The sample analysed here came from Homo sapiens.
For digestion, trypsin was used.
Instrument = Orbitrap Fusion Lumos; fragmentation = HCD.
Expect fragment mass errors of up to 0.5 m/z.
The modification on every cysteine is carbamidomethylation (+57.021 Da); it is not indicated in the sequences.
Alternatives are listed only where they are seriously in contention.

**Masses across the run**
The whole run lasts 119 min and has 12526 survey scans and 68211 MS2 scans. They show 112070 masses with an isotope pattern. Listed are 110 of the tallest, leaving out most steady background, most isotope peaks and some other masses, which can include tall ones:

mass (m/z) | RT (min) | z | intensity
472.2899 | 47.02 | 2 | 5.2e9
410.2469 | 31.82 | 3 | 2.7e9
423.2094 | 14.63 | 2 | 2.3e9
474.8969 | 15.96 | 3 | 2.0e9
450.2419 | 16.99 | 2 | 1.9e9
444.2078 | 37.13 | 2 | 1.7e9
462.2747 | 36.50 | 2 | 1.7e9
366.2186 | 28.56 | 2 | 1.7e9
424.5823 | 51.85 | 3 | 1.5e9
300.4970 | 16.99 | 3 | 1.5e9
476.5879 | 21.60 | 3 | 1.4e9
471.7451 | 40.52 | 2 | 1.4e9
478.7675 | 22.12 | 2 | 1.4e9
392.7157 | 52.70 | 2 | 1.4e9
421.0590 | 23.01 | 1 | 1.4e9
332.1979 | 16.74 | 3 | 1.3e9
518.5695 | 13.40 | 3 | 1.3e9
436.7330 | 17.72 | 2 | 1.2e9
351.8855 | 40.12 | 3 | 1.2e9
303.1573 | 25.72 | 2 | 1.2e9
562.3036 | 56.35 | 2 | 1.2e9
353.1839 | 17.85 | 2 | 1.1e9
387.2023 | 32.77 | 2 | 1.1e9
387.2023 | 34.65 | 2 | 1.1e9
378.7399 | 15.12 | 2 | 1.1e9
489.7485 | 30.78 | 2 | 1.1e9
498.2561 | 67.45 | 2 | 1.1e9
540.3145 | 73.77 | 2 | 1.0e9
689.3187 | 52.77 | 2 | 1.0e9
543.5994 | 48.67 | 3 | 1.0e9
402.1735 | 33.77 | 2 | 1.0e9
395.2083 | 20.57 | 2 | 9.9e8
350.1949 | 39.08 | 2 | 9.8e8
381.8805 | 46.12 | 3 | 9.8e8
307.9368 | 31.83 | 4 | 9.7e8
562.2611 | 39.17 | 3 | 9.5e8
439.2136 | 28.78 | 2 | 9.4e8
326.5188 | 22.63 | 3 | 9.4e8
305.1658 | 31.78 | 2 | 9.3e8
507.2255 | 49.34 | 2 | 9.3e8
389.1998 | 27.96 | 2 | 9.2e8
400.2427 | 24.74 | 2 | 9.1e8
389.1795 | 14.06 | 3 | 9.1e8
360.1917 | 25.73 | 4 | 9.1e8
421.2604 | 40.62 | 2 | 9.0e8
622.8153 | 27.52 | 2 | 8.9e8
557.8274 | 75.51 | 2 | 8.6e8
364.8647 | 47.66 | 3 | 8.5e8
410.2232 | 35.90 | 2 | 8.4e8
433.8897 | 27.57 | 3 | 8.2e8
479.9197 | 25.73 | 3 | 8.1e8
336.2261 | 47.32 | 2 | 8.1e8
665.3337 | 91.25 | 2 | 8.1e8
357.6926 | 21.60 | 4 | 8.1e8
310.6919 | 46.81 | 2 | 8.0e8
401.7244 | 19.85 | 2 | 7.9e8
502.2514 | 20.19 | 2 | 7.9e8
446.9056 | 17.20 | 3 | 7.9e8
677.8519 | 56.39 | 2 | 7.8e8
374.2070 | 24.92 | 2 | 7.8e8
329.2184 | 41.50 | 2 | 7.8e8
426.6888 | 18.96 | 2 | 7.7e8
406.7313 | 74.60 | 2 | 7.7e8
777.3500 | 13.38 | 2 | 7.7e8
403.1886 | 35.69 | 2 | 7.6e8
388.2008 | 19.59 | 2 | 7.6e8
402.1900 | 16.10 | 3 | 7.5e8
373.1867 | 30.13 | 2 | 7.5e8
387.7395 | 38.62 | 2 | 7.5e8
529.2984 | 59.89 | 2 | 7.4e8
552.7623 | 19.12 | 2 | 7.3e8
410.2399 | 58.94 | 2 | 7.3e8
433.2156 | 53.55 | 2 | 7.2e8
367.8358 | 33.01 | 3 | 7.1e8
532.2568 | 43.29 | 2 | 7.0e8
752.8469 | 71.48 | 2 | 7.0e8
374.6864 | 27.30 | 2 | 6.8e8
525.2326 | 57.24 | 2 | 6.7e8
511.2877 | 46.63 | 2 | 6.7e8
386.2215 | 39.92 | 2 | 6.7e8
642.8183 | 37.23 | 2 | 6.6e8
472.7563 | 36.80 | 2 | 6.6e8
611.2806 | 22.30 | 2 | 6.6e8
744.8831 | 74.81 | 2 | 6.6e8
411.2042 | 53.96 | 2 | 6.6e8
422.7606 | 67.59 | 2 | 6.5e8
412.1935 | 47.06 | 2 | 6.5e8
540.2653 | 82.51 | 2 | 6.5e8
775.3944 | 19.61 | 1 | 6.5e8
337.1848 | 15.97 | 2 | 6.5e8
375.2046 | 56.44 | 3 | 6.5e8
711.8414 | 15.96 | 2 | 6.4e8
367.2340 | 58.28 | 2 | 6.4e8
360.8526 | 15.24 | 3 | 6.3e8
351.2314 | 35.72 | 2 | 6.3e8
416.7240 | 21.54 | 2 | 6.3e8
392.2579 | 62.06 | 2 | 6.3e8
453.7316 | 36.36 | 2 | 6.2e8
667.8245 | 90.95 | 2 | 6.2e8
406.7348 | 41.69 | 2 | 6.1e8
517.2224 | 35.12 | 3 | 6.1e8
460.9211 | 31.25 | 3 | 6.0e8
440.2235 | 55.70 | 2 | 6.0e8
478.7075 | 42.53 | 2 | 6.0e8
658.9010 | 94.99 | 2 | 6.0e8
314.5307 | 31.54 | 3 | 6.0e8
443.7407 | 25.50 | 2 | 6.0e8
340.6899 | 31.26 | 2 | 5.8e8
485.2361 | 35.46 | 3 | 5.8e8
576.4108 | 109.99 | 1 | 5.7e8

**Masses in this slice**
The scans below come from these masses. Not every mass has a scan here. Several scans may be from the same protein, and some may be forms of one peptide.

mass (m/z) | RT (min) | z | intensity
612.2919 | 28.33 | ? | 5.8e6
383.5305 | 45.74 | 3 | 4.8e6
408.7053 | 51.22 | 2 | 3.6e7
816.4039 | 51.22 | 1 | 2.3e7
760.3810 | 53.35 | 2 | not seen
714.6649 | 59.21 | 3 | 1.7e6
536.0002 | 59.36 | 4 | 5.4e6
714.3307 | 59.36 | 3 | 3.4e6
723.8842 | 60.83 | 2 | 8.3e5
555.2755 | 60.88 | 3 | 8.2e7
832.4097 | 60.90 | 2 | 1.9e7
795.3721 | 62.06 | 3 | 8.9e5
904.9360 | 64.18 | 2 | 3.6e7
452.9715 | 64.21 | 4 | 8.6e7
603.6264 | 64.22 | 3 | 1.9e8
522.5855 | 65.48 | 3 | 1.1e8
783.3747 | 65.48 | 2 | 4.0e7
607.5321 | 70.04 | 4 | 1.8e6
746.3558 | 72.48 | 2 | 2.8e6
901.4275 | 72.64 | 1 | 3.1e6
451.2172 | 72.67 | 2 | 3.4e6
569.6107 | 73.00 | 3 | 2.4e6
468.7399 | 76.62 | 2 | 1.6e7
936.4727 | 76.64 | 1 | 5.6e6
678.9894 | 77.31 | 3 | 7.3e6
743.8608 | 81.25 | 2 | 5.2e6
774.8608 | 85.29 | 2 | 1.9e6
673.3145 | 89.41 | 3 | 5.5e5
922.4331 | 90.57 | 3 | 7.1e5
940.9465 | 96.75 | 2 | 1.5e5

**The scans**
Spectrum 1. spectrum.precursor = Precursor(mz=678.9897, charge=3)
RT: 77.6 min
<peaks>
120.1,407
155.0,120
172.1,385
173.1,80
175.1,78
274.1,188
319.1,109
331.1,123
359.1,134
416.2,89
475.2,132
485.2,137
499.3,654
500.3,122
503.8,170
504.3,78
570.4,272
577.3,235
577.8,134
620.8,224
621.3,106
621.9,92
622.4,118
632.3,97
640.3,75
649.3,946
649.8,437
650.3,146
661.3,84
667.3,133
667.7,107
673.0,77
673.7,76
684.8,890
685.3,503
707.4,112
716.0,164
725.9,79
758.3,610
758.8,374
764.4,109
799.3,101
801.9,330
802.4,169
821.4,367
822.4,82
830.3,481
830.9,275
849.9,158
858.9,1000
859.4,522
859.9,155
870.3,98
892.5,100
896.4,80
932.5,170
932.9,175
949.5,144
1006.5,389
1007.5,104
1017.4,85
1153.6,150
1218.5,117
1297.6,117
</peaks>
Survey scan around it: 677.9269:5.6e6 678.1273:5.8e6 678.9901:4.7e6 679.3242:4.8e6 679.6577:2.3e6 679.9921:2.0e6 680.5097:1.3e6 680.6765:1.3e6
Peak assignments: 175.1 (y1 +R), 499.3 (y5), 570.4 (y6 +A), 707.4 (y7 +H), 764.4 (y8 +G), 821.4 (y9 +G), 892.5 (y10 +A), 949.5 (y11 +G), 475.2 (y11(2+)), 1006.5 (y12 +G), 503.8 (y12(2+)), 1153.6 (y13 +F), 577.3 (y13(2+)), 620.8 (y14(2+) +S), 1297.6 (y15 +G), 649.8 (y15(2+)), 684.8 (y16(2+) +A), 758.3 (y17(2+) +F), 801.9 (y18(2+) +S), 830.3 (y19(2+) +G), 858.9 (y20(2+) +G), 932.9 (y21(2+) +F), 172.1 (b2 +GN), 319.1 (b3 +F), 667.3 (b7), 640.3 (y15-18(2+)), 849.9 (y20-18(2+)), 155.0 (b2-17), 359.1 (b4-17), 416.2 (b5-17), 673.0 (precursor-18(3+)), 120.1 (imm F), 500.3 (y5 iso1), 822.4 (y9 iso1), 1007.5 (y12 iso1)
Sequences that fit:
1. GNFGGSFAGSFGGAGGHAPGVAR, high, 99%

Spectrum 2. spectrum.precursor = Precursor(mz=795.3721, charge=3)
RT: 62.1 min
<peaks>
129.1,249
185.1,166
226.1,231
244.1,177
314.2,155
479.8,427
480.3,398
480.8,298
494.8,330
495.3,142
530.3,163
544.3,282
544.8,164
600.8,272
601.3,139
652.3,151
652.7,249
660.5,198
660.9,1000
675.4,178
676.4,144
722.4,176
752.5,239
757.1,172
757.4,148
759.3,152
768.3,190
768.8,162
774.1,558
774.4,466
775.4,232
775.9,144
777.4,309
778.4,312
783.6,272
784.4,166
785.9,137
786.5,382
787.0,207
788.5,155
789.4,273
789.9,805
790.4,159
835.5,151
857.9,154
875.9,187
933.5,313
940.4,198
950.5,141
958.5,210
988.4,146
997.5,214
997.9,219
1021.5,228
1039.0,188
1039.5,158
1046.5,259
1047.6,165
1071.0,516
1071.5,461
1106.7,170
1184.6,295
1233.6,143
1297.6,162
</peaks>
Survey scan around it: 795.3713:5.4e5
Peak assignments: 722.4 (y6), 835.5 (y7 +I), 950.5 (y8 +D), 1021.5 (y9 +A), 1184.6 (y10 +Y), 1297.6 (y11 +L), 875.9 (y15(2+)), 940.4 (y16(2+) +E), 997.9 (y17(2+) +N), 1071.0 (y18(2+) +F), 244.1 (b2 +DK), 988.4 (b8), 494.8 (b8(2+)), 544.3 (b9(2+) +V), 600.8 (b10(2+) +L), 129.1 (y1-18), 226.1 (b2-18), 777.4 (b6-17), 789.4 (precursor-18(3+))
Sequences that fit:
1. DKFNECGHVLYADIKM[Oxidation]ENGK, high, 99%

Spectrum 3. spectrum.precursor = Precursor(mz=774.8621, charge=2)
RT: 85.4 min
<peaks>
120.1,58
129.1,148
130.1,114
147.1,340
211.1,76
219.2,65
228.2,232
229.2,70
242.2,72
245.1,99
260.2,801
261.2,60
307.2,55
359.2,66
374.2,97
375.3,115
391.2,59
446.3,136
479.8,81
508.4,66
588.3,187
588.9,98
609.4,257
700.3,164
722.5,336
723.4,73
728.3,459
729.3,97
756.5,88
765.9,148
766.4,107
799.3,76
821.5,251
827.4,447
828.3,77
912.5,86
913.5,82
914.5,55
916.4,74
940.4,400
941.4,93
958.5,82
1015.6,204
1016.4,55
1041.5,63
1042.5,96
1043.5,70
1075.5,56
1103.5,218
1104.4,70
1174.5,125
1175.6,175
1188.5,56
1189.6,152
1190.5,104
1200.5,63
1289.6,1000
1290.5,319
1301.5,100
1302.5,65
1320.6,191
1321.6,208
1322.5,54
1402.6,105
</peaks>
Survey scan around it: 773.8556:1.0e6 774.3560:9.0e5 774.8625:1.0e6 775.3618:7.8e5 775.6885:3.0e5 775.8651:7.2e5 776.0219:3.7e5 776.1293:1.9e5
Peak assignments: 147.1 (y1 +K), 260.2 (y2 +I), 375.3 (y3 +D), 446.3 (y4 +A), 609.4 (y5 +Y), 722.5 (y6 +L), 821.5 (y7 +V), 958.5 (y8 +H), 479.8 (y8(2+)), 1015.6 (y9 +G), 508.4 (y9(2+)), 1175.6 (y10 +C), 588.3 (y10(2+)), 245.1 (b2 +FN[Ammonia-loss]), 374.2 (b3 +E), 728.3 (b6 +CGH), 827.4 (b7 +V), 940.4 (b8 +L), 1103.5 (b9 +Y), 1174.5 (b10 +A), 1289.6 (b11 +D), 1402.6 (b12 +I), 129.1 (y1-18), 242.2 (y2-18), 228.2 (b2-17), 700.3 (a6), 799.3 (a7), 912.5 (a8), 1075.5 (a9), 765.9 (precursor-18(2+)), 723.4 (y6 iso1), 729.3 (b6 iso1), 828.3 (b7 iso1), 941.4 (b8 iso1), 1016.4 (y9 iso1), 1104.4 (b9 iso1), 1290.5 (b11 iso1)
Sequences that fit:
1. FN[Ammonia-loss]ECGHVLYADIK, medium, 75%

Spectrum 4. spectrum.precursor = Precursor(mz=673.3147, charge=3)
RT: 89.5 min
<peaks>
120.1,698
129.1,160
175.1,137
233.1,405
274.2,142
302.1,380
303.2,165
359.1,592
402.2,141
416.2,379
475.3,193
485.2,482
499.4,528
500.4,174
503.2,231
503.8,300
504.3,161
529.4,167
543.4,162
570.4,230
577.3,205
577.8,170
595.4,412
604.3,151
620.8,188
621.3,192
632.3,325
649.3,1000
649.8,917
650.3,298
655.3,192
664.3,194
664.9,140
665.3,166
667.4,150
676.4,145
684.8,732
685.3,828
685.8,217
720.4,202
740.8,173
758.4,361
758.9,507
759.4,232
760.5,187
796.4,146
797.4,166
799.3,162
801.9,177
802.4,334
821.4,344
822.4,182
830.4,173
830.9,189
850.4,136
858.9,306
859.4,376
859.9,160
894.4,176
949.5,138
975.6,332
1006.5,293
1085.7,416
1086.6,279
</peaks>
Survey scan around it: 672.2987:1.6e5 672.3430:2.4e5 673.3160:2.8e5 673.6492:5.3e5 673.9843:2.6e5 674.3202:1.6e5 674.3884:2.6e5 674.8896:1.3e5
Relative to scan 1, the neutral mass is about 17.02 Da lighter. Shared peaks include that scan's y12, y12(2+), y13(2+), y14(2+), y15(2+), y17(2+), y18(2+) and y20(2+). Moved by the same mass: that scan's b3 to 302.1.
Peak assignments: 175.1 (y1 +R), 402.2 (y4 +GVA), 499.4 (y5 +P), 570.4 (y6 +A), 821.4 (y9 +GGH), 949.5 (y11 +GA), 1006.5 (y12 +G), 503.8 (y12(2+)), 577.3 (y13(2+) +F), 620.8 (y14(2+) +S), 649.3 (y15(2+) +G), 685.3 (y16(2+) +A), 758.4 (y17(2+) +F), 801.9 (y18(2+) +S), 830.9 (y19(2+) +G), 858.9 (y20(2+) +G), 302.1 (b3 +GN[Ammonia-loss]F), 359.1 (b4 +G), 416.2 (b5 +G), 503.2 (b6 +S), 485.2 (b6-18), 632.3 (b7-18), 274.2 (a3), 475.3 (y11(2+) or a6), 667.4 (precursor-18(3+)), 120.1 (imm F), 500.4 (y5 iso1), 822.4 (y9 iso1)
Sequences that fit:
1. GN[Ammonia-loss]FGGSFAGSFGGAGGHAPGVAR, medium, 70%

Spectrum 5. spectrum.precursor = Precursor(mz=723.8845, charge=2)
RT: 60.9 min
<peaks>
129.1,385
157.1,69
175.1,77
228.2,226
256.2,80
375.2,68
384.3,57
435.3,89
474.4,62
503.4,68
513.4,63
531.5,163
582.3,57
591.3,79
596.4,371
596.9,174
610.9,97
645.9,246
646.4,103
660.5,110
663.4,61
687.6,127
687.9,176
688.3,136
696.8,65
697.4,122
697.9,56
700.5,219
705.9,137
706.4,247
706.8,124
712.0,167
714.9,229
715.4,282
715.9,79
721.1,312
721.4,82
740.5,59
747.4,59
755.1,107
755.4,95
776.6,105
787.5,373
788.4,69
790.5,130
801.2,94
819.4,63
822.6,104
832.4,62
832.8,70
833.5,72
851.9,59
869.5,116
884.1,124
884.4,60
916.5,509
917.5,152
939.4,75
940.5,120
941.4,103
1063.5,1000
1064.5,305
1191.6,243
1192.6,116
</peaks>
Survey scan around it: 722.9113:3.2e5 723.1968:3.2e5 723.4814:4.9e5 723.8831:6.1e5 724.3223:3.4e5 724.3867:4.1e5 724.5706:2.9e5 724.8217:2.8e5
Peak assignments: 175.1 (y1 +R), 375.2 (y3 +AE), 474.4 (y4 +V), 700.5 (y6 +PE), 787.5 (y7 +S), 916.5 (y8 +E), 1063.5 (y9 +F), 1191.6 (y10 +K), 596.4 (y10(2+)), 645.9 (y11(2+) +V), 157.1 (b2 +GV), 256.2 (b3 +V), 384.3 (b4 +K), 531.5 (b5 +F), 660.5 (b6 +E), 747.4 (b7 +S), 513.4 (b5-18), 129.1 (a2), 228.2 (a3), 503.4 (a5), 714.9 (precursor-18(2+)), 788.4 (y7 iso1), 917.5 (y8 iso1), 1064.5 (y9 iso1), 1192.6 (y10 iso1)
Sequences that fit:
1. GVVKFESPEVAER, high, 99%

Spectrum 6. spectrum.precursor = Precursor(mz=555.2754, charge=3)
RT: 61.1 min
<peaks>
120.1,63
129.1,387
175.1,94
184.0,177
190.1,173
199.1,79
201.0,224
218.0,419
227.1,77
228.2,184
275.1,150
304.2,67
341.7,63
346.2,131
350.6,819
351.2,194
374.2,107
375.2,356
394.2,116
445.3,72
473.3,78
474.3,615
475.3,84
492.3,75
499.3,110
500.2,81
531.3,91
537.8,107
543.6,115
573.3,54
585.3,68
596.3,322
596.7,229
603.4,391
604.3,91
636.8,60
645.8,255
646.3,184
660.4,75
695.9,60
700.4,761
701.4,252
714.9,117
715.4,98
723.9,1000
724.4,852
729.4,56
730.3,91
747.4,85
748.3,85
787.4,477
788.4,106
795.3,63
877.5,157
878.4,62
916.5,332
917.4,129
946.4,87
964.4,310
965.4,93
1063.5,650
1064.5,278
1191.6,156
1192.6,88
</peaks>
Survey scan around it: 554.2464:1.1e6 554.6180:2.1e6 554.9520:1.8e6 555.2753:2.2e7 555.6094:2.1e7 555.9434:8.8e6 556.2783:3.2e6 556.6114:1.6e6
Against scan 5, this peptide measures about 217.05 Da heavier. Recurring here: scan 5's y4, y6, y7, y8, y9, y10, y10(2+) and y11(2+). Moved by the same mass: scan 5's b2 to 374.2 (b4 here), b3 to 473.3 (b5 here), b6 to 877.5 (b8 here), b7 to 964.4 (b9 here).
Peak assignments: 175.1 (y1 +R), 304.2 (y2 +E), 375.2 (y3 +A), 474.3 (y4 +V), 603.4 (y5 +E), 700.4 (y6 +P), 350.6 (y6(2+)), 787.4 (y7 +S), 394.2 (y7(2+)), 916.5 (y8 +E), 1063.5 (y9 +F), 1191.6 (y10 +K), 596.7 (y10(2+)), 646.3 (y11(2+) +V), 723.9 (y13(2+) +GV), 218.0 (b2 +GC), 275.1 (b3 +G), 374.2 (b4 +V), 473.3 (b5 +V), 877.5 (b8 +KFE), 964.4 (b9 +S), 531.3 (b10(2+) +P), 585.3 (y5-18), 714.9 (y13-18(2+)), 946.4 (b9-18), 190.1 (a2), 346.2 (a4), 445.3 (a5), 573.3 (a6), 120.1 (imm F), 475.3 (y4 iso1), 604.3 (y5 iso1), 701.4 (y6 iso1), 788.4 (y7 iso1), 878.4 (b8 iso1), 917.4 (y8 iso1), 965.4 (b9 iso1), 1064.5 (y9 iso1), 1192.6 (y10 iso1)
Sequences that fit:
1. GCGVVKFESPEVAER, high, 99%

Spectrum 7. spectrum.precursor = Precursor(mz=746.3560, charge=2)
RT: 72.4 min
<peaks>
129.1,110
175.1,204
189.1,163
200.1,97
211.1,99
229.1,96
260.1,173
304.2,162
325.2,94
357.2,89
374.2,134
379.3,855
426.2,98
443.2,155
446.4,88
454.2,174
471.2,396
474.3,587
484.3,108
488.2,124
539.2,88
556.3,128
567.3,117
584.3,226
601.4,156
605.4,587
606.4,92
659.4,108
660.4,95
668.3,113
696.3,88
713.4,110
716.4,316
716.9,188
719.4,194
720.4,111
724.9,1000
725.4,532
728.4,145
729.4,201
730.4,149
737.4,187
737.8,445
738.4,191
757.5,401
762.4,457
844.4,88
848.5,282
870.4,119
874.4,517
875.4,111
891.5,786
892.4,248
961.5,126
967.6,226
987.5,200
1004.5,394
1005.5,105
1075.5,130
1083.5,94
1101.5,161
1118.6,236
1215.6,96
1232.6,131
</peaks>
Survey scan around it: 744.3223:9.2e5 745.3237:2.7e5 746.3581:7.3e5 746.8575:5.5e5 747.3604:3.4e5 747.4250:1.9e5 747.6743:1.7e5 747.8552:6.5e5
Peak assignments: 175.1 (y1 +R), 304.2 (y2 +E), 474.3 (y4 +GL), 605.4 (y5 +M), 762.4 (y6 +R[Deamidated]), 891.5 (y7 +E), 446.4 (y7(2+)), 1004.5 (y8 +L), 1118.6 (y9 +N), 1232.6 (y10 +N), 189.1 (b2 +MG), 260.1 (b3 +A), 374.2 (b4 +N), 488.2 (b5 +N), 601.4 (b6 +L), 1075.5 (b10), 659.4 (b12(2+) +LE), 874.4 (y7-17), 1101.5 (y9-17), 1215.6 (y10-17), 357.2 (b4-17), 471.2 (b5-17), 584.3 (b6-17), 713.4 (b7-17), 870.4 (b8-17), 737.4 (precursor-18(2+)), 606.4 (y5 iso1), 875.4 (y7-17 iso1), 892.4 (y7 iso1), 1005.5 (y8 iso1)
Sequences that fit:
1. MGANNLER[Deamidated]MGLER, fairly high, 90%

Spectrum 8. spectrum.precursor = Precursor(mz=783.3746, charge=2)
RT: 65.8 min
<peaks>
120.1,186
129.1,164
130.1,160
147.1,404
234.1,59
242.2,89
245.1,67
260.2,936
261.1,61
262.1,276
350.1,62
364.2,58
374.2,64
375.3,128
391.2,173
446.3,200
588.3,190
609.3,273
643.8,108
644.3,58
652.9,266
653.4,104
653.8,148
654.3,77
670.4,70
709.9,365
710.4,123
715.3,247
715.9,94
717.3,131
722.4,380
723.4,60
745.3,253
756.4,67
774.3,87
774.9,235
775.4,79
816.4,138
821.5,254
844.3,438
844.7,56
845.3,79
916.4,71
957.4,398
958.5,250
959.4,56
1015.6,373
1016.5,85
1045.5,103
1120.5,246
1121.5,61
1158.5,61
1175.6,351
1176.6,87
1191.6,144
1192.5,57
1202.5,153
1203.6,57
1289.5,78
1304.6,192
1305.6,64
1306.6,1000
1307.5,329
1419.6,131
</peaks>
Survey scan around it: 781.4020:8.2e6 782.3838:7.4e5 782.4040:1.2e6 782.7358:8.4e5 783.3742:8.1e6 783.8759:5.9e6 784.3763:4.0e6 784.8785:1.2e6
Peak assignments: 147.1 (y1 +K), 260.2 (y2 +I), 375.3 (y3 +D), 446.3 (y4 +A), 609.3 (y5 +Y), 722.4 (y6 +L), 821.5 (y7 +V), 958.5 (y8 +H), 1015.6 (y9 +G), 1175.6 (y10 +C), 588.3 (y10(2+)), 1304.6 (y11 +E), 652.9 (y11(2+)), 709.9 (y12(2+) +N), 262.1 (b2 +FN), 391.2 (b3 +E), 745.3 (b6 +CGH), 844.3 (b7 +V), 957.4 (b8 +L), 1120.5 (b9 +Y), 1191.6 (b10 +A), 1306.6 (b11 +D), 1419.6 (b12 +I), 129.1 (y1-18), 242.2 (y2-18), 1158.5 (y10-17), 643.8 (y11-18(2+)), 245.1 (b2-17), 374.2 (b3-17), 1289.5 (b11-17), 234.1 (a2), 717.3 (a6), 816.4 (a7), 774.3 (precursor-18(2+)), 723.4 (y6 iso1), 959.4 (y8 iso1), 1016.5 (y9 iso1), 1121.5 (b9 iso1), 1176.6 (y10 iso1), 1192.5 (b10 iso1), 1305.6 (y11 iso1), 1307.5 (b11 iso1)
Sequences that fit:
1. FNECGHVLYADIK, high, 99%

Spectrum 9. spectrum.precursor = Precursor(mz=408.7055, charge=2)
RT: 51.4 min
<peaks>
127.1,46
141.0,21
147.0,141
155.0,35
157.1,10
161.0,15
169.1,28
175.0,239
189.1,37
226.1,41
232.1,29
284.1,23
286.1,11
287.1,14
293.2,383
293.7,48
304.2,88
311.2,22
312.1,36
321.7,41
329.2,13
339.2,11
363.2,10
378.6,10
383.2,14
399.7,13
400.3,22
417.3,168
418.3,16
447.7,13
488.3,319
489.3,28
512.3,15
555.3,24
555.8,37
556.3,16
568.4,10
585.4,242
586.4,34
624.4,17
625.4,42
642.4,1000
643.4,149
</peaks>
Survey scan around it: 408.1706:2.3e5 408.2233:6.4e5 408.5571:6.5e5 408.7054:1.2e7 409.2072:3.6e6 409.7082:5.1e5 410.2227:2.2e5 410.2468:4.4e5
Peak assignments: 304.2 (y2 +ER), 417.3 (y3 +I), 488.3 (y4 +A), 585.4 (y5 +P), 293.2 (y5(2+)), 642.4 (y6 +G), 321.7 (y6(2+)), 232.1 (b2 +[Carbamyl]-MG), 625.4 (y6-17), 311.2 (b3-18), 147.0 (a1), 175.0 (b1 or y1), 418.3 (y3 iso1), 489.3 (y4 iso1), 586.4 (y5 iso1), 643.4 (y6 iso1)
Sequences that fit:
1. [Carbamyl]-MGPAIER, fairly high, 90%

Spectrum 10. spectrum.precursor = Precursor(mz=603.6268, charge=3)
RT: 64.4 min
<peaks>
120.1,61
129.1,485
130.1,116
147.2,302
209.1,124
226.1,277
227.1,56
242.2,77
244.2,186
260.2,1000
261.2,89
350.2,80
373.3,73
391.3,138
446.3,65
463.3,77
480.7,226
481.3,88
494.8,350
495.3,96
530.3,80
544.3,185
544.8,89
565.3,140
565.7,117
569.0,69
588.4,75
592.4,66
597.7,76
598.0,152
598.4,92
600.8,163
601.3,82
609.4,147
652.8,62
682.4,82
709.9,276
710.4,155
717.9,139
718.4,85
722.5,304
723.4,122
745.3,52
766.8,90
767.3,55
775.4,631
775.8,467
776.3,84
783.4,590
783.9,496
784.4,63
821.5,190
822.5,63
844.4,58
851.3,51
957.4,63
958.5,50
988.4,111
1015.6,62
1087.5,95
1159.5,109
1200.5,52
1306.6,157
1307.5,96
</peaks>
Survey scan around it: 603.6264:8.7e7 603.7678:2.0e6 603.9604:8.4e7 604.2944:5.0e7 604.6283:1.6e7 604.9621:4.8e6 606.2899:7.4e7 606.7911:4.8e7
Relative to scan 8, the neutral mass is about 243.12 Da heavier. The peaks in common include that scan's y4, y5, y6, y7, y9, y10(2+), y11(2+) and y12(2+). Shifted by that mass: that scan's b6 to 988.4 (b8 here), b7 to 1087.5 (b9 here), b8 to 1200.5 (b10 here).
Peak assignments: 147.2 (y1 +K), 260.2 (y2 +I), 446.3 (y4 +AD), 609.4 (y5 +Y), 722.5 (y6 +L), 821.5 (y7 +V), 1015.6 (y9 +GH), 588.4 (y10(2+) +C), 652.8 (y11(2+) +E), 709.9 (y12(2+) +N), 783.4 (y13(2+) +F), 565.3 (y14(3+) +K), 244.2 (b2 +DK), 391.3 (b3 +F), 851.3 (b7), 988.4 (b8 +H), 494.8 (b8(2+)), 1087.5 (b9 +V), 544.3 (b9(2+)), 1200.5 (b10 +L), 600.8 (b10(2+)), 682.4 (b11(2+) +Y), 717.9 (b12(2+) +A), 775.4 (b13(2+) +D), 129.1 (y1-18), 242.2 (y2-18), 226.1 (b2-18), 373.3 (b3-18), 598.0 (precursor-18(3+)), 120.1 (imm F), 723.4 (y6 iso1), 822.5 (y7 iso1)
Sequences that fit:
1. DKFNECGHVLYADIK, high, 99%

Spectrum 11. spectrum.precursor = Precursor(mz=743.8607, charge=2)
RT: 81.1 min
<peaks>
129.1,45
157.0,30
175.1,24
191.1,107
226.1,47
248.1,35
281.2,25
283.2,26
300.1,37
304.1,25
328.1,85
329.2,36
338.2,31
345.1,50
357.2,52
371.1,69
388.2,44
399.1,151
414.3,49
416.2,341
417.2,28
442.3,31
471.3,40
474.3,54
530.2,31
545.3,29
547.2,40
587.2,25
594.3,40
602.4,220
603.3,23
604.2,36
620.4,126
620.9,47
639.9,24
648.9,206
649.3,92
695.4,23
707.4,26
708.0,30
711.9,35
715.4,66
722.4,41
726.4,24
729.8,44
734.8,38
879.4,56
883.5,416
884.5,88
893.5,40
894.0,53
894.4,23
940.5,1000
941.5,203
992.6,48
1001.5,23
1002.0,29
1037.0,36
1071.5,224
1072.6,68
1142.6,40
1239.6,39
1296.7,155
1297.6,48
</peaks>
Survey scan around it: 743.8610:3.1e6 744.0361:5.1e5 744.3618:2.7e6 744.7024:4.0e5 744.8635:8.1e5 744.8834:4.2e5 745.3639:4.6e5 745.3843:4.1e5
Peak assignments: 175.1 (y1 +R), 304.1 (y2 +E), 474.3 (y4 +GI), 545.3 (y5 +A), 602.4 (y6 +G), 715.4 (y7 +L), 883.5 (y9 +PA), 442.3 (y9(2+)), 940.5 (y10 +G), 1071.5 (y11 +M), 1142.6 (y12 +A), 1239.6 (y13 +P), 620.4 (y13(2+)), 1296.7 (y14 +G), 648.9 (y14(2+)), 191.1 (b1 +[Carbamyl]-M[Oxidation]), 248.1 (b2 +G), 345.1 (b3 +P), 416.2 (b4 +A), 547.2 (b5 +M), 604.2 (b6 +G), 328.1 (b3-17), 388.2 (a4), 399.1 (b4-17 or y3-18), 734.8 (precursor-18(2+)), 603.3 (y6 iso1), 884.5 (y9 iso1), 941.5 (y10 iso1), 1072.6 (y11 iso1), 1297.6 (y14 iso1)
Sequences that fit:
1. [Carbamyl]-M[Oxidation]GPAMGPALGAGIER, fairly high, 90%

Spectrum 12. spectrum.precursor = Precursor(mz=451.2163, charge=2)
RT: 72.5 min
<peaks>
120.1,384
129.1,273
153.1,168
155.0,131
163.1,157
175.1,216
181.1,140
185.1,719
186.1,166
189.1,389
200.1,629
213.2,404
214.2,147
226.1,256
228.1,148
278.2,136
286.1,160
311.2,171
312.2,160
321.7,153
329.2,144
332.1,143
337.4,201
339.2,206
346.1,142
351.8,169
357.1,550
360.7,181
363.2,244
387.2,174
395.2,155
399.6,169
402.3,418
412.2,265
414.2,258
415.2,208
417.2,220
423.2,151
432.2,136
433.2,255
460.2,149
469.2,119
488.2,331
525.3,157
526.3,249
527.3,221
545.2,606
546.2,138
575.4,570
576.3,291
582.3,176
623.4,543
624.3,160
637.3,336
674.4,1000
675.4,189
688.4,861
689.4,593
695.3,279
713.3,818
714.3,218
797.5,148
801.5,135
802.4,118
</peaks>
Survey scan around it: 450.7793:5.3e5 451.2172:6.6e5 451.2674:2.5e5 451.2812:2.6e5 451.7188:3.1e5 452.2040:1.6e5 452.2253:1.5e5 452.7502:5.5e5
Peak assignments: 189.1 (y2 +LG), 414.2 (y5 +GPA), 545.2 (y6 +M), 713.3 (y8 +PA), 286.1 (b3 +MGP), 488.2 (b5 +AM), 695.3 (b8-18), 329.2 (a4), 339.2 (y4-18 or b4-18), 357.1 (b4 or y4), 546.2 (y6 iso1), 714.3 (y8 iso1)
Sequences that fit:
1. MGPAMGPALG, high, 99%

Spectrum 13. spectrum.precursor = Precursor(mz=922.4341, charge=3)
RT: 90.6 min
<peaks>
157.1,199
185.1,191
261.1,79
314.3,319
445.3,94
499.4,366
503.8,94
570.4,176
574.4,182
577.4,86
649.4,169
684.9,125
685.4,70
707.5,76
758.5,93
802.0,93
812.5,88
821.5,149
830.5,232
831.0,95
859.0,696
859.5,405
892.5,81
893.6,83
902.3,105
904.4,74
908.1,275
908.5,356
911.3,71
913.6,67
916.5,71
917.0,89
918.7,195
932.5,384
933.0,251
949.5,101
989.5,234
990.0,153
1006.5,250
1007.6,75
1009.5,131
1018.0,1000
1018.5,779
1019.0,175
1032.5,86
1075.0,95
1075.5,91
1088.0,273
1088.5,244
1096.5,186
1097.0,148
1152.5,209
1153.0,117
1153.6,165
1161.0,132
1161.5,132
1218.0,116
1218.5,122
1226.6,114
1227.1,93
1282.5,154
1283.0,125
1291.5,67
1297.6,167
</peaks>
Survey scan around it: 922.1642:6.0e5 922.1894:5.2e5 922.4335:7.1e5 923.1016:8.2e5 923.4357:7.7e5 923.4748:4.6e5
Compared with scan 1, the neutral mass is about 730.33 Da heavier. The peaks in common include scan 1's y15, y15(2+), y16(2+), y17(2+), y18(2+), y19(2+), y20(2+) and y21(2+). Moved by the same mass: scan 1's b2 to 902.3 (b8 here).
Peak assignments: 499.4 (y5), 570.4 (y6 +A), 707.5 (y7 +H), 821.5 (y9 +GG), 892.5 (y10 +A), 949.5 (y11 +G), 1006.5 (y12 +G), 503.8 (y12(2+)), 577.4 (y13(2+) +F), 1297.6 (y15 +GS), 649.4 (y15(2+)), 684.9 (y16(2+) +A), 758.5 (y17(2+) +F), 802.0 (y18(2+) +S), 830.5 (y19(2+) +G), 859.0 (y20(2+) +G), 932.5 (y21(2+) +F), 1018.0 (y23(2+) +GN), 1096.5 (y24(2+) +R[Deamidated]), 1161.0 (y25(2+) +E), 1226.6 (y26(2+) +M), 1291.5 (y27(2+) +E), 185.1 (b2 +AI), 314.3 (b3 +E), 445.3 (b4 +M), 574.4 (b5 +E), 902.3 (b8 +R[Deamidated]GN), 1032.5 (b9-17), 1088.5 (b10-18), 157.1 (y1-18 or a2), 989.5 (y22(2+) or y12-17), 916.5 (precursor-18(3+)), 1007.6 (y12 iso1)
Sequences that fit:
1. AIEMER[Deamidated]GNFGGSFAGSFGGAGGHAPGVAR, fairly high, 90%

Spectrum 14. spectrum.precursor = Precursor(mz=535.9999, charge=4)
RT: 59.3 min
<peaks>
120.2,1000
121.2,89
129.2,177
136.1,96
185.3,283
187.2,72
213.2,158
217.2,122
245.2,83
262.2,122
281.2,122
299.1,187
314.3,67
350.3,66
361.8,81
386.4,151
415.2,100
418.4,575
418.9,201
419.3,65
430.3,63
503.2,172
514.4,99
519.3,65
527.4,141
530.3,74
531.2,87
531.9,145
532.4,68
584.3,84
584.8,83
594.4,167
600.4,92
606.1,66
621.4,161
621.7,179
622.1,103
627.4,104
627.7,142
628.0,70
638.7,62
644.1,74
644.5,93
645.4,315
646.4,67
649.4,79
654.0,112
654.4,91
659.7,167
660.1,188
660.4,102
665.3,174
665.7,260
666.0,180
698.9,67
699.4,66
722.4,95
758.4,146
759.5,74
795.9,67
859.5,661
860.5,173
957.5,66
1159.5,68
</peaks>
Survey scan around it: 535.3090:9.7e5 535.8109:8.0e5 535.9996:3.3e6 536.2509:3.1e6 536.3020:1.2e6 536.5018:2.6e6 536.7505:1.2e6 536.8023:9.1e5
Relative to scan 8, the neutral mass is about 575.24 Da heavier. The peaks in common include scan 8's b2 and b8. Moved by the same mass: scan 8's y1 to 722.4 (y6 here).
Peak assignments: 594.4 (y5), 722.4 (y6 +K), 361.8 (y6(2+)), 418.4 (y7(2+) +I), 649.4 (y11(2+)), 698.9 (y12(2+) +V), 795.9 (y14(2+) +GH), 531.2 (y14(3+)), 627.4 (y16(3+) +EC), 262.2 (b2 +FN), 957.5 (b8), 654.0 (b11(2+) +YAD), 129.2 (y1-18), 187.2 (y2-17), 430.3 (y4-17), 758.4 (y13-18(2+)), 665.7 (y17(3+) or b17(3+)), 120.2 (imm F), 136.1 (imm Y)
Sequences that fit:
1. FNECGHVLYADIKM[Oxidation]ENGK, high, 99%

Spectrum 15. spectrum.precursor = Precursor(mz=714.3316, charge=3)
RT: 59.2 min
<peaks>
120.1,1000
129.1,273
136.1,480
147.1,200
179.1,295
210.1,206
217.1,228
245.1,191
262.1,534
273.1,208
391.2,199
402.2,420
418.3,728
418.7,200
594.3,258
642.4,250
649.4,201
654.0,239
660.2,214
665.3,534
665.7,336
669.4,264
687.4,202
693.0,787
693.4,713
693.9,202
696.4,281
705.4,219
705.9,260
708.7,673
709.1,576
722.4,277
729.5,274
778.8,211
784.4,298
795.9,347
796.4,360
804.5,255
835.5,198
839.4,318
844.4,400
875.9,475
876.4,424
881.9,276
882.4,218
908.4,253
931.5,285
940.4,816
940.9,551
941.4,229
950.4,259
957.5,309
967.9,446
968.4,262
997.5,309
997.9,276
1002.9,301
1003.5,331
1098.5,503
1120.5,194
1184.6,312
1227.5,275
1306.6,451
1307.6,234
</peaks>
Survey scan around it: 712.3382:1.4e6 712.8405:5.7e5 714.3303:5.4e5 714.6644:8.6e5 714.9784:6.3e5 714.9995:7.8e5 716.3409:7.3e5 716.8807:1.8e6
Same neutral mass as scan 14, at another charge and at about the same time. Shared peaks include scan 14's b2, b8, b11(2+), y5, y6, y7(2+), y11(2+) and y14(2+).
Peak assignments: 147.1 (y1 +K), 594.3 (y5), 722.4 (y6 +K), 835.5 (y7 +I), 418.3 (y7(2+)), 950.4 (y8 +D), 1184.6 (y10 +YA), 649.4 (y11(2+) +L), 795.9 (y14(2+) +GHV), 875.9 (y15(2+) +C), 940.4 (y16(2+) +E), 997.5 (y17(2+) +N), 665.3 (y17(3+)), 262.1 (b2 +FN), 391.2 (b3 +E), 844.4 (b7), 957.5 (b8 +L), 1120.5 (b9 +Y), 1306.6 (b11 +AD), 654.0 (b11(2+)), 129.1 (y1-18), 705.4 (y6-17), 931.5 (y16-18(2+)), 245.1 (b2-17), 708.7 (precursor-18(3+)), 120.1 (imm F), 136.1 (imm Y), 1307.6 (b11 iso1)
Sequences that fit:
1. FNECGHVLYADIKM[Oxidation]ENGK, high, 99%

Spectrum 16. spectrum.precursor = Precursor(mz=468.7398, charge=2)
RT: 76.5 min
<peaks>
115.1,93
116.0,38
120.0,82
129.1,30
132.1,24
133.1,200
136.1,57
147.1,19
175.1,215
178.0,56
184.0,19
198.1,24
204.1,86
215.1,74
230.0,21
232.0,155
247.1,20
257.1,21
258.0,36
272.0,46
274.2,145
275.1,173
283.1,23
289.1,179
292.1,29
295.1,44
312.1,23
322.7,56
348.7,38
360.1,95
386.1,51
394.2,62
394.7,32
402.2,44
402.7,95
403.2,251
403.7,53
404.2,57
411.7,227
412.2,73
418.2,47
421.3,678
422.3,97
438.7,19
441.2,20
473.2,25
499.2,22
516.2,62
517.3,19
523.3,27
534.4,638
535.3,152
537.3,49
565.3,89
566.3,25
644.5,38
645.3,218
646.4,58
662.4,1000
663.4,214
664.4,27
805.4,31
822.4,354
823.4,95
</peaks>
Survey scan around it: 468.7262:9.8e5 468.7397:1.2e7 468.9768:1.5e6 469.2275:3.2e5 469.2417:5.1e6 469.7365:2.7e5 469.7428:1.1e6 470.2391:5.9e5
Peak assignments: 175.1 (y1 +R), 274.2 (y2 +V), 421.3 (y3 +F), 534.4 (y4 +I), 662.4 (y5 +Q), 822.4 (y6 +C), 411.7 (y6(2+)), 115.1 (b1 +[Carbamyl]-A), 275.1 (b2 +C), 403.2 (b3 +Q), 516.2 (b4 +I), 805.4 (y6-17), 257.1 (b2-18), 386.1 (b3-17), 499.2 (b4-17), 247.1 (a2), 645.3 (y5-17 or b5-18), 120.0 (imm F), 422.3 (y3 iso1), 535.3 (y4 iso1), 823.4 (y6 iso1)
Sequences that fit:
1. [Carbamyl]-ACQIFVR, fairly high, 85%

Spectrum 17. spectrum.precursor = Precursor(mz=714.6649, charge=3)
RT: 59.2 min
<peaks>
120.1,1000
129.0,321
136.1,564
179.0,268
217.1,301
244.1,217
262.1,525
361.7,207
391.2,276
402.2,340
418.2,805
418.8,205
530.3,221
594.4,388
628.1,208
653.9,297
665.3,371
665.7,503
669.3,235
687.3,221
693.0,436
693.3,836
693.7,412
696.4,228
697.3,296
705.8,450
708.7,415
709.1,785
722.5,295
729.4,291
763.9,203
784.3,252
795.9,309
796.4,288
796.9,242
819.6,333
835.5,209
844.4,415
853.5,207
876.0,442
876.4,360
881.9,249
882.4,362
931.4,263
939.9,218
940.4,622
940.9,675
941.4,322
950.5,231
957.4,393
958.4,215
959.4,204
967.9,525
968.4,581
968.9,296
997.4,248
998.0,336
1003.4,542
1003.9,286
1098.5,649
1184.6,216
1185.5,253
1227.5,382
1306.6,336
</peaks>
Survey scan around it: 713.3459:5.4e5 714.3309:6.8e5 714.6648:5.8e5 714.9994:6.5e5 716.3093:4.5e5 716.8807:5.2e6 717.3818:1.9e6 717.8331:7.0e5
Peak assignments: 594.4 (y5), 722.5 (y6 +K), 361.7 (y6(2+)), 835.5 (y7 +I), 418.2 (y7(2+)), 950.5 (y8 +D), 1184.6 (y10 +YA), 795.9 (y14(2+)), 876.0 (y15(2+) +C), 940.9 (y16(2+) +E), 997.4 (y17(2+) +N), 665.3 (y17(3+)), 262.1 (b2 +FN), 391.2 (b3 +E), 844.4 (b7), 957.4 (b8 +L), 1306.6 (b11 +YAD), 653.9 (b11(2+)), 129.0 (y1-18), 244.1 (b2-18), 708.7 (precursor-18(3+)), 120.1 (imm F), 136.1 (imm Y), 958.4 (b8 iso1)
Sequences that fit:
1. FNECGHVLYADIKM[Oxidation]ENGK with an M+1 precursor, high, 99%

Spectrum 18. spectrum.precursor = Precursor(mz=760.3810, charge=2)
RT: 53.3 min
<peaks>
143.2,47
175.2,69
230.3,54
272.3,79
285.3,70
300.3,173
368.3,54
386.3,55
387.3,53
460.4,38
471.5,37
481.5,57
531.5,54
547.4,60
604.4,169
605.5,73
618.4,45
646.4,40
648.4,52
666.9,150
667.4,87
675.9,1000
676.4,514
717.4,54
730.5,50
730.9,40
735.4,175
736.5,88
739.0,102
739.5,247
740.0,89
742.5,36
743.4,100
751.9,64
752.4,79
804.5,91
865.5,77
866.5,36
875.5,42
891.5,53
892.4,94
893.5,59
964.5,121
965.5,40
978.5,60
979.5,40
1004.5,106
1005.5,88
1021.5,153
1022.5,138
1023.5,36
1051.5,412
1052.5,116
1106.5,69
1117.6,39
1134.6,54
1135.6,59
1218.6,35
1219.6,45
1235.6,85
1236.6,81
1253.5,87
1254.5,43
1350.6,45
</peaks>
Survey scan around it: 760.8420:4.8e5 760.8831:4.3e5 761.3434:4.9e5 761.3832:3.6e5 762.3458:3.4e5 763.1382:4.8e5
Peak assignments: 175.2 (y1 +R), 460.4 (y4 +GVE), 547.4 (y5 +S), 604.4 (y6 +G), 735.4 (y7 +M), 892.4 (y8 +R[Deamidated]), 1021.5 (y9 +E), 1134.6 (y10 +I), 1235.6 (y11 +T), 618.4 (y11(2+)), 285.3 (b3 +VGQ), 717.4 (y7-18), 875.5 (y8-17), 1004.5 (y9-17), 1218.6 (y11-17), 481.5 (b5-18), 471.5 (a5), 605.5 (y6 iso1), 736.5 (y7 iso1), 893.5 (y8 iso1), 1236.6 (y11 iso1)
Sequences that fit:
1. VGQTIER[Deamidated]MGSGVER, fairly high, 90%

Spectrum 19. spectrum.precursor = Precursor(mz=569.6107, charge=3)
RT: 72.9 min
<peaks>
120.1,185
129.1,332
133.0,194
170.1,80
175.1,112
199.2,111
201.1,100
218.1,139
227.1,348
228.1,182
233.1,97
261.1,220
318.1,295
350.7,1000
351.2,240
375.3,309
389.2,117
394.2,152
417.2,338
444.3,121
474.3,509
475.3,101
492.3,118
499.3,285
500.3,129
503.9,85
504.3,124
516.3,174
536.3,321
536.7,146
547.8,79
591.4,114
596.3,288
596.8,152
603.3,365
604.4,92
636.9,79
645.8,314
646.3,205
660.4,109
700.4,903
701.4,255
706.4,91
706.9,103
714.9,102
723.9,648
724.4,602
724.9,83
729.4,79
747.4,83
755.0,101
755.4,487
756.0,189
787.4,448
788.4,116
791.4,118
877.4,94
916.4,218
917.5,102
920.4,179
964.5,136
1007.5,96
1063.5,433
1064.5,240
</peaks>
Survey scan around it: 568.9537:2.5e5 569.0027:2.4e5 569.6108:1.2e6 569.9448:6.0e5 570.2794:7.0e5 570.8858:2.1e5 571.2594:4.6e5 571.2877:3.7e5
Relative to scan 6, the neutral mass is about 43.01 Da heavier. The peaks in common include scan 6's y6(2+), y7, y7(2+), y8, y9, y10(2+), y11(2+) and y13(2+). Moved by the same mass: that scan's b2 to 261.1, b3 to 318.1, b4 to 417.2, b5 to 516.3, b8 to 920.4.
Peak assignments: 175.1 (y1 +R), 375.3 (y3 +AE), 474.3 (y4 +V), 603.3 (y5 +E), 700.4 (y6 +P), 350.7 (y6(2+)), 787.4 (y7 +S), 394.2 (y7(2+)), 916.4 (y8 +E), 1063.5 (y9 +F), 596.3 (y10(2+) +K), 645.8 (y11(2+) +V), 723.9 (y13(2+) +GV), 536.3 (y14(3+) +C), 261.1 (b2 +[Carbamyl]-GC), 318.1 (b3 +G), 417.2 (b4 +V), 516.3 (b5 +V), 791.4 (b7 +KF), 920.4 (b8 +E), 1007.5 (b9 +S), 504.3 (b9(2+)), 636.9 (y11-18(2+)), 714.9 (y13-18(2+)), 233.1 (a2), 389.2 (a4), 120.1 (imm F), 475.3 (y4 iso1), 604.4 (y5 iso1), 701.4 (y6 iso1), 788.4 (y7 iso1), 917.5 (y8 iso1), 1064.5 (y9 iso1)
Sequences that fit:
1. [Carbamyl]-GCGVVKFESPEVAER, fairly high, 85%

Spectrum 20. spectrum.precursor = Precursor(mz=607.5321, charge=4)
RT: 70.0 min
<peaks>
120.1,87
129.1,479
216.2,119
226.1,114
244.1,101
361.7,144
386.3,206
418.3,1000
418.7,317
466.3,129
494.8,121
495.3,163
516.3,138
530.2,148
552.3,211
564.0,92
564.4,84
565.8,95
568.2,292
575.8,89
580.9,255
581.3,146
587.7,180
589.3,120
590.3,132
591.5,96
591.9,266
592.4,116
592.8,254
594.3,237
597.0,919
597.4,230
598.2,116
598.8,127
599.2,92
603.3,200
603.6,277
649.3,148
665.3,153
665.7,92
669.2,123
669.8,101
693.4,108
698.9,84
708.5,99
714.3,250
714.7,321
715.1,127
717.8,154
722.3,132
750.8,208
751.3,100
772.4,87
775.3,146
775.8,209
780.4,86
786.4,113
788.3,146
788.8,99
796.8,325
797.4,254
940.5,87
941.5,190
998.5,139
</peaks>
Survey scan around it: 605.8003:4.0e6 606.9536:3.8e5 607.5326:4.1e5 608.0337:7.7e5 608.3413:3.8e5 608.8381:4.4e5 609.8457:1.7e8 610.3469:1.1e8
Peak assignments: none made
Sequences that fit: unidentified

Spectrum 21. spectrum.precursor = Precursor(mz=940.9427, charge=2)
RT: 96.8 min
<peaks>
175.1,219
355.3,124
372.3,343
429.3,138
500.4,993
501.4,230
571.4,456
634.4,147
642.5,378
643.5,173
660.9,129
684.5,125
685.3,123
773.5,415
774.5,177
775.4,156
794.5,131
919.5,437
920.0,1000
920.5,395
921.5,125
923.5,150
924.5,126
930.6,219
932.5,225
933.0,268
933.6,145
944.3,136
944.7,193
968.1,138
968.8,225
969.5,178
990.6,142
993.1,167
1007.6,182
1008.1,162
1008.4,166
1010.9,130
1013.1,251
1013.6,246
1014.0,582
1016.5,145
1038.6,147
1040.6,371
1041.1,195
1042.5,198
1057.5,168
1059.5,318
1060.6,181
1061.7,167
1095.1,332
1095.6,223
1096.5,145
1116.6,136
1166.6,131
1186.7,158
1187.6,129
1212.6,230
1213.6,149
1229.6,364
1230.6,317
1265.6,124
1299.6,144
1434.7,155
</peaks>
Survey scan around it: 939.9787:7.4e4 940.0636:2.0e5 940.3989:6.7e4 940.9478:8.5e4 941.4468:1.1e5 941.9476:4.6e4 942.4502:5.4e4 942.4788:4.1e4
Peak assignments: 175.1 (y1 +R), 500.4 (y4 +PID), 571.4 (y5 +A), 642.5 (y6 +A), 773.5 (y7 +M), 930.6 (y8 +R[Deamidated]), 1059.5 (y9 +E), 1229.6 (y11 +GL), 1042.5 (y9-17), 634.4 (b7-18), 923.5 (a10), 501.4 (y4 iso1), 643.5 (y6 iso1), 774.5 (y7 iso1), 1060.6 (y9 iso1), 1230.6 (y11 iso1)
Sequences that fit:
1. MGAGMGFGLER[Deamidated]MAAPIDR, low, 40%

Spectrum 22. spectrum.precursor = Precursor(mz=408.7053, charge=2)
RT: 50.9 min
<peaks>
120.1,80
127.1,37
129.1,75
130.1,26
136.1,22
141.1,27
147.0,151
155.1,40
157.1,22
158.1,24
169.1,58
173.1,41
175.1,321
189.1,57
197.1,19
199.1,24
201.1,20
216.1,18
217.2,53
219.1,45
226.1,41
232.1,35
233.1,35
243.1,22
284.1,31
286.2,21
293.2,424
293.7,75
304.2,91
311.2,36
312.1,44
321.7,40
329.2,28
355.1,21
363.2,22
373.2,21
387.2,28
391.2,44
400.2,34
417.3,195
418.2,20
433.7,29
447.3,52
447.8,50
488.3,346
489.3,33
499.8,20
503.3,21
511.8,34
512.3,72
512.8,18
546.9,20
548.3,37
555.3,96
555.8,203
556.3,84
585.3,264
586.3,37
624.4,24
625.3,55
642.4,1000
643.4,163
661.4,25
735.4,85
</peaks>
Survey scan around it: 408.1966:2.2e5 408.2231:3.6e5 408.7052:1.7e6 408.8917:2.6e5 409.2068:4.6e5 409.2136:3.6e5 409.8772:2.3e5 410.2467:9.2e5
The same precursor as scan 9. The peaks in common include scan 9's b2, y2, y3, y4, y5, y5(2+) and y6.
Peak assignments: 304.2 (y2 +ER), 417.3 (y3 +I), 488.3 (y4 +A), 585.3 (y5 +P), 293.2 (y5(2+)), 642.4 (y6 +G), 232.1 (b2 +[Carbamyl]-MG), 329.2 (b3 +P), 158.1 (y1-17), 286.2 (y2-18), 311.2 (b3-18), 147.0 (a1), 175.1 (y1 or b1), 418.2 (y3 iso1), 489.3 (y4 iso1), 586.3 (y5 iso1), 643.4 (y6 iso1)
Sequences that fit:
1. [Carbamyl]-MGPAIER, fairly high, 90%

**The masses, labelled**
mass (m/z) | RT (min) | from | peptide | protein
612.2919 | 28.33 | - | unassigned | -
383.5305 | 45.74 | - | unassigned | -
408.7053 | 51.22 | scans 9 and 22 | [Carbamyl]-MGPAIER | HNRNPM (or a close relative)
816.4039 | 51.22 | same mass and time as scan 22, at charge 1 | [Carbamyl]-MGPAIER | HNRNPM (or a close relative)
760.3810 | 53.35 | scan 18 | VGQTIER[Deamidated]MGSGVER | HNRNPM
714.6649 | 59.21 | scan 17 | FNECGHVLYADIKM[Oxidation]ENGK with an M+1 precursor | HNRNPM
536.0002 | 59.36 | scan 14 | FNECGHVLYADIKM[Oxidation]ENGK | HNRNPM
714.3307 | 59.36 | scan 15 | FNECGHVLYADIKM[Oxidation]ENGK | HNRNPM
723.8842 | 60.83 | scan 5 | GVVKFESPEVAER | HNRNPM
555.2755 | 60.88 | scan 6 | GCGVVKFESPEVAER | HNRNPM
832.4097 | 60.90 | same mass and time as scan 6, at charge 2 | GCGVVKFESPEVAER | HNRNPM
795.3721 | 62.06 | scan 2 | DKFNECGHVLYADIKM[Oxidation]ENGK | HNRNPM
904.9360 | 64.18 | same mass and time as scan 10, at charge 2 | DKFNECGHVLYADIK | HNRNPM
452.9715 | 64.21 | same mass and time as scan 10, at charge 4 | DKFNECGHVLYADIK | HNRNPM
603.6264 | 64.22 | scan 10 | DKFNECGHVLYADIK | HNRNPM
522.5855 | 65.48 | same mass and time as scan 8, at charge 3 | FNECGHVLYADIK | HNRNPM
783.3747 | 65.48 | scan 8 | FNECGHVLYADIK | HNRNPM
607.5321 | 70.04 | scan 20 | unassigned | -
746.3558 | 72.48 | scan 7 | MGANNLER[Deamidated]MGLER | HNRNPM
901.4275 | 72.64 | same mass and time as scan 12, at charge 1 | MGPAMGPALG | HNRNPM
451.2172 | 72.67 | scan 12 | MGPAMGPALG | HNRNPM
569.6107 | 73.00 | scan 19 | [Carbamyl]-GCGVVKFESPEVAER | HNRNPM
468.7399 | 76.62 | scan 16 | [Carbamyl]-ACQIFVR | HNRNPM
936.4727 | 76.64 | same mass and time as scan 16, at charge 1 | [Carbamyl]-ACQIFVR | HNRNPM
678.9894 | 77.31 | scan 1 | GNFGGSFAGSFGGAGGHAPGVAR | HNRNPM
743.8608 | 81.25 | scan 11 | [Carbamyl]-M[Oxidation]GPAMGPALGAGIER | HNRNPM
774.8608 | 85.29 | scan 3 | FN[Ammonia-loss]ECGHVLYADIK (uncertain) | HNRNPM, if the peptide is right
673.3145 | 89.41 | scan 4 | GN[Ammonia-loss]FGGSFAGSFGGAGGHAPGVAR (uncertain) | HNRNPM, if the peptide is right
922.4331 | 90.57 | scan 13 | AIEMER[Deamidated]GNFGGSFAGSFGGAGGHAPGVAR | HNRNPM
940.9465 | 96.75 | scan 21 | MGAGMGFGLER[Deamidated]MAAPIDR (only a guess) | HNRNPM, if the peptide is right

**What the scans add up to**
- Scans 1, 2, 5, 6, 7, 8, 9, 10, 11, 12, 13, 14, 15, 16, 17, 18, 19 and 22: 14 peptides of Heterogeneous nuclear ribonucleoprotein M (HNRNPM, P52272). These scans cover residues 504-524, 558-570, 592-606, 622-650, 652-658, 671-690 and 693-707 of its 730 residues. 1 of the peptides could also come from a close relative. Scans 3, 4 and 21 may belong here too.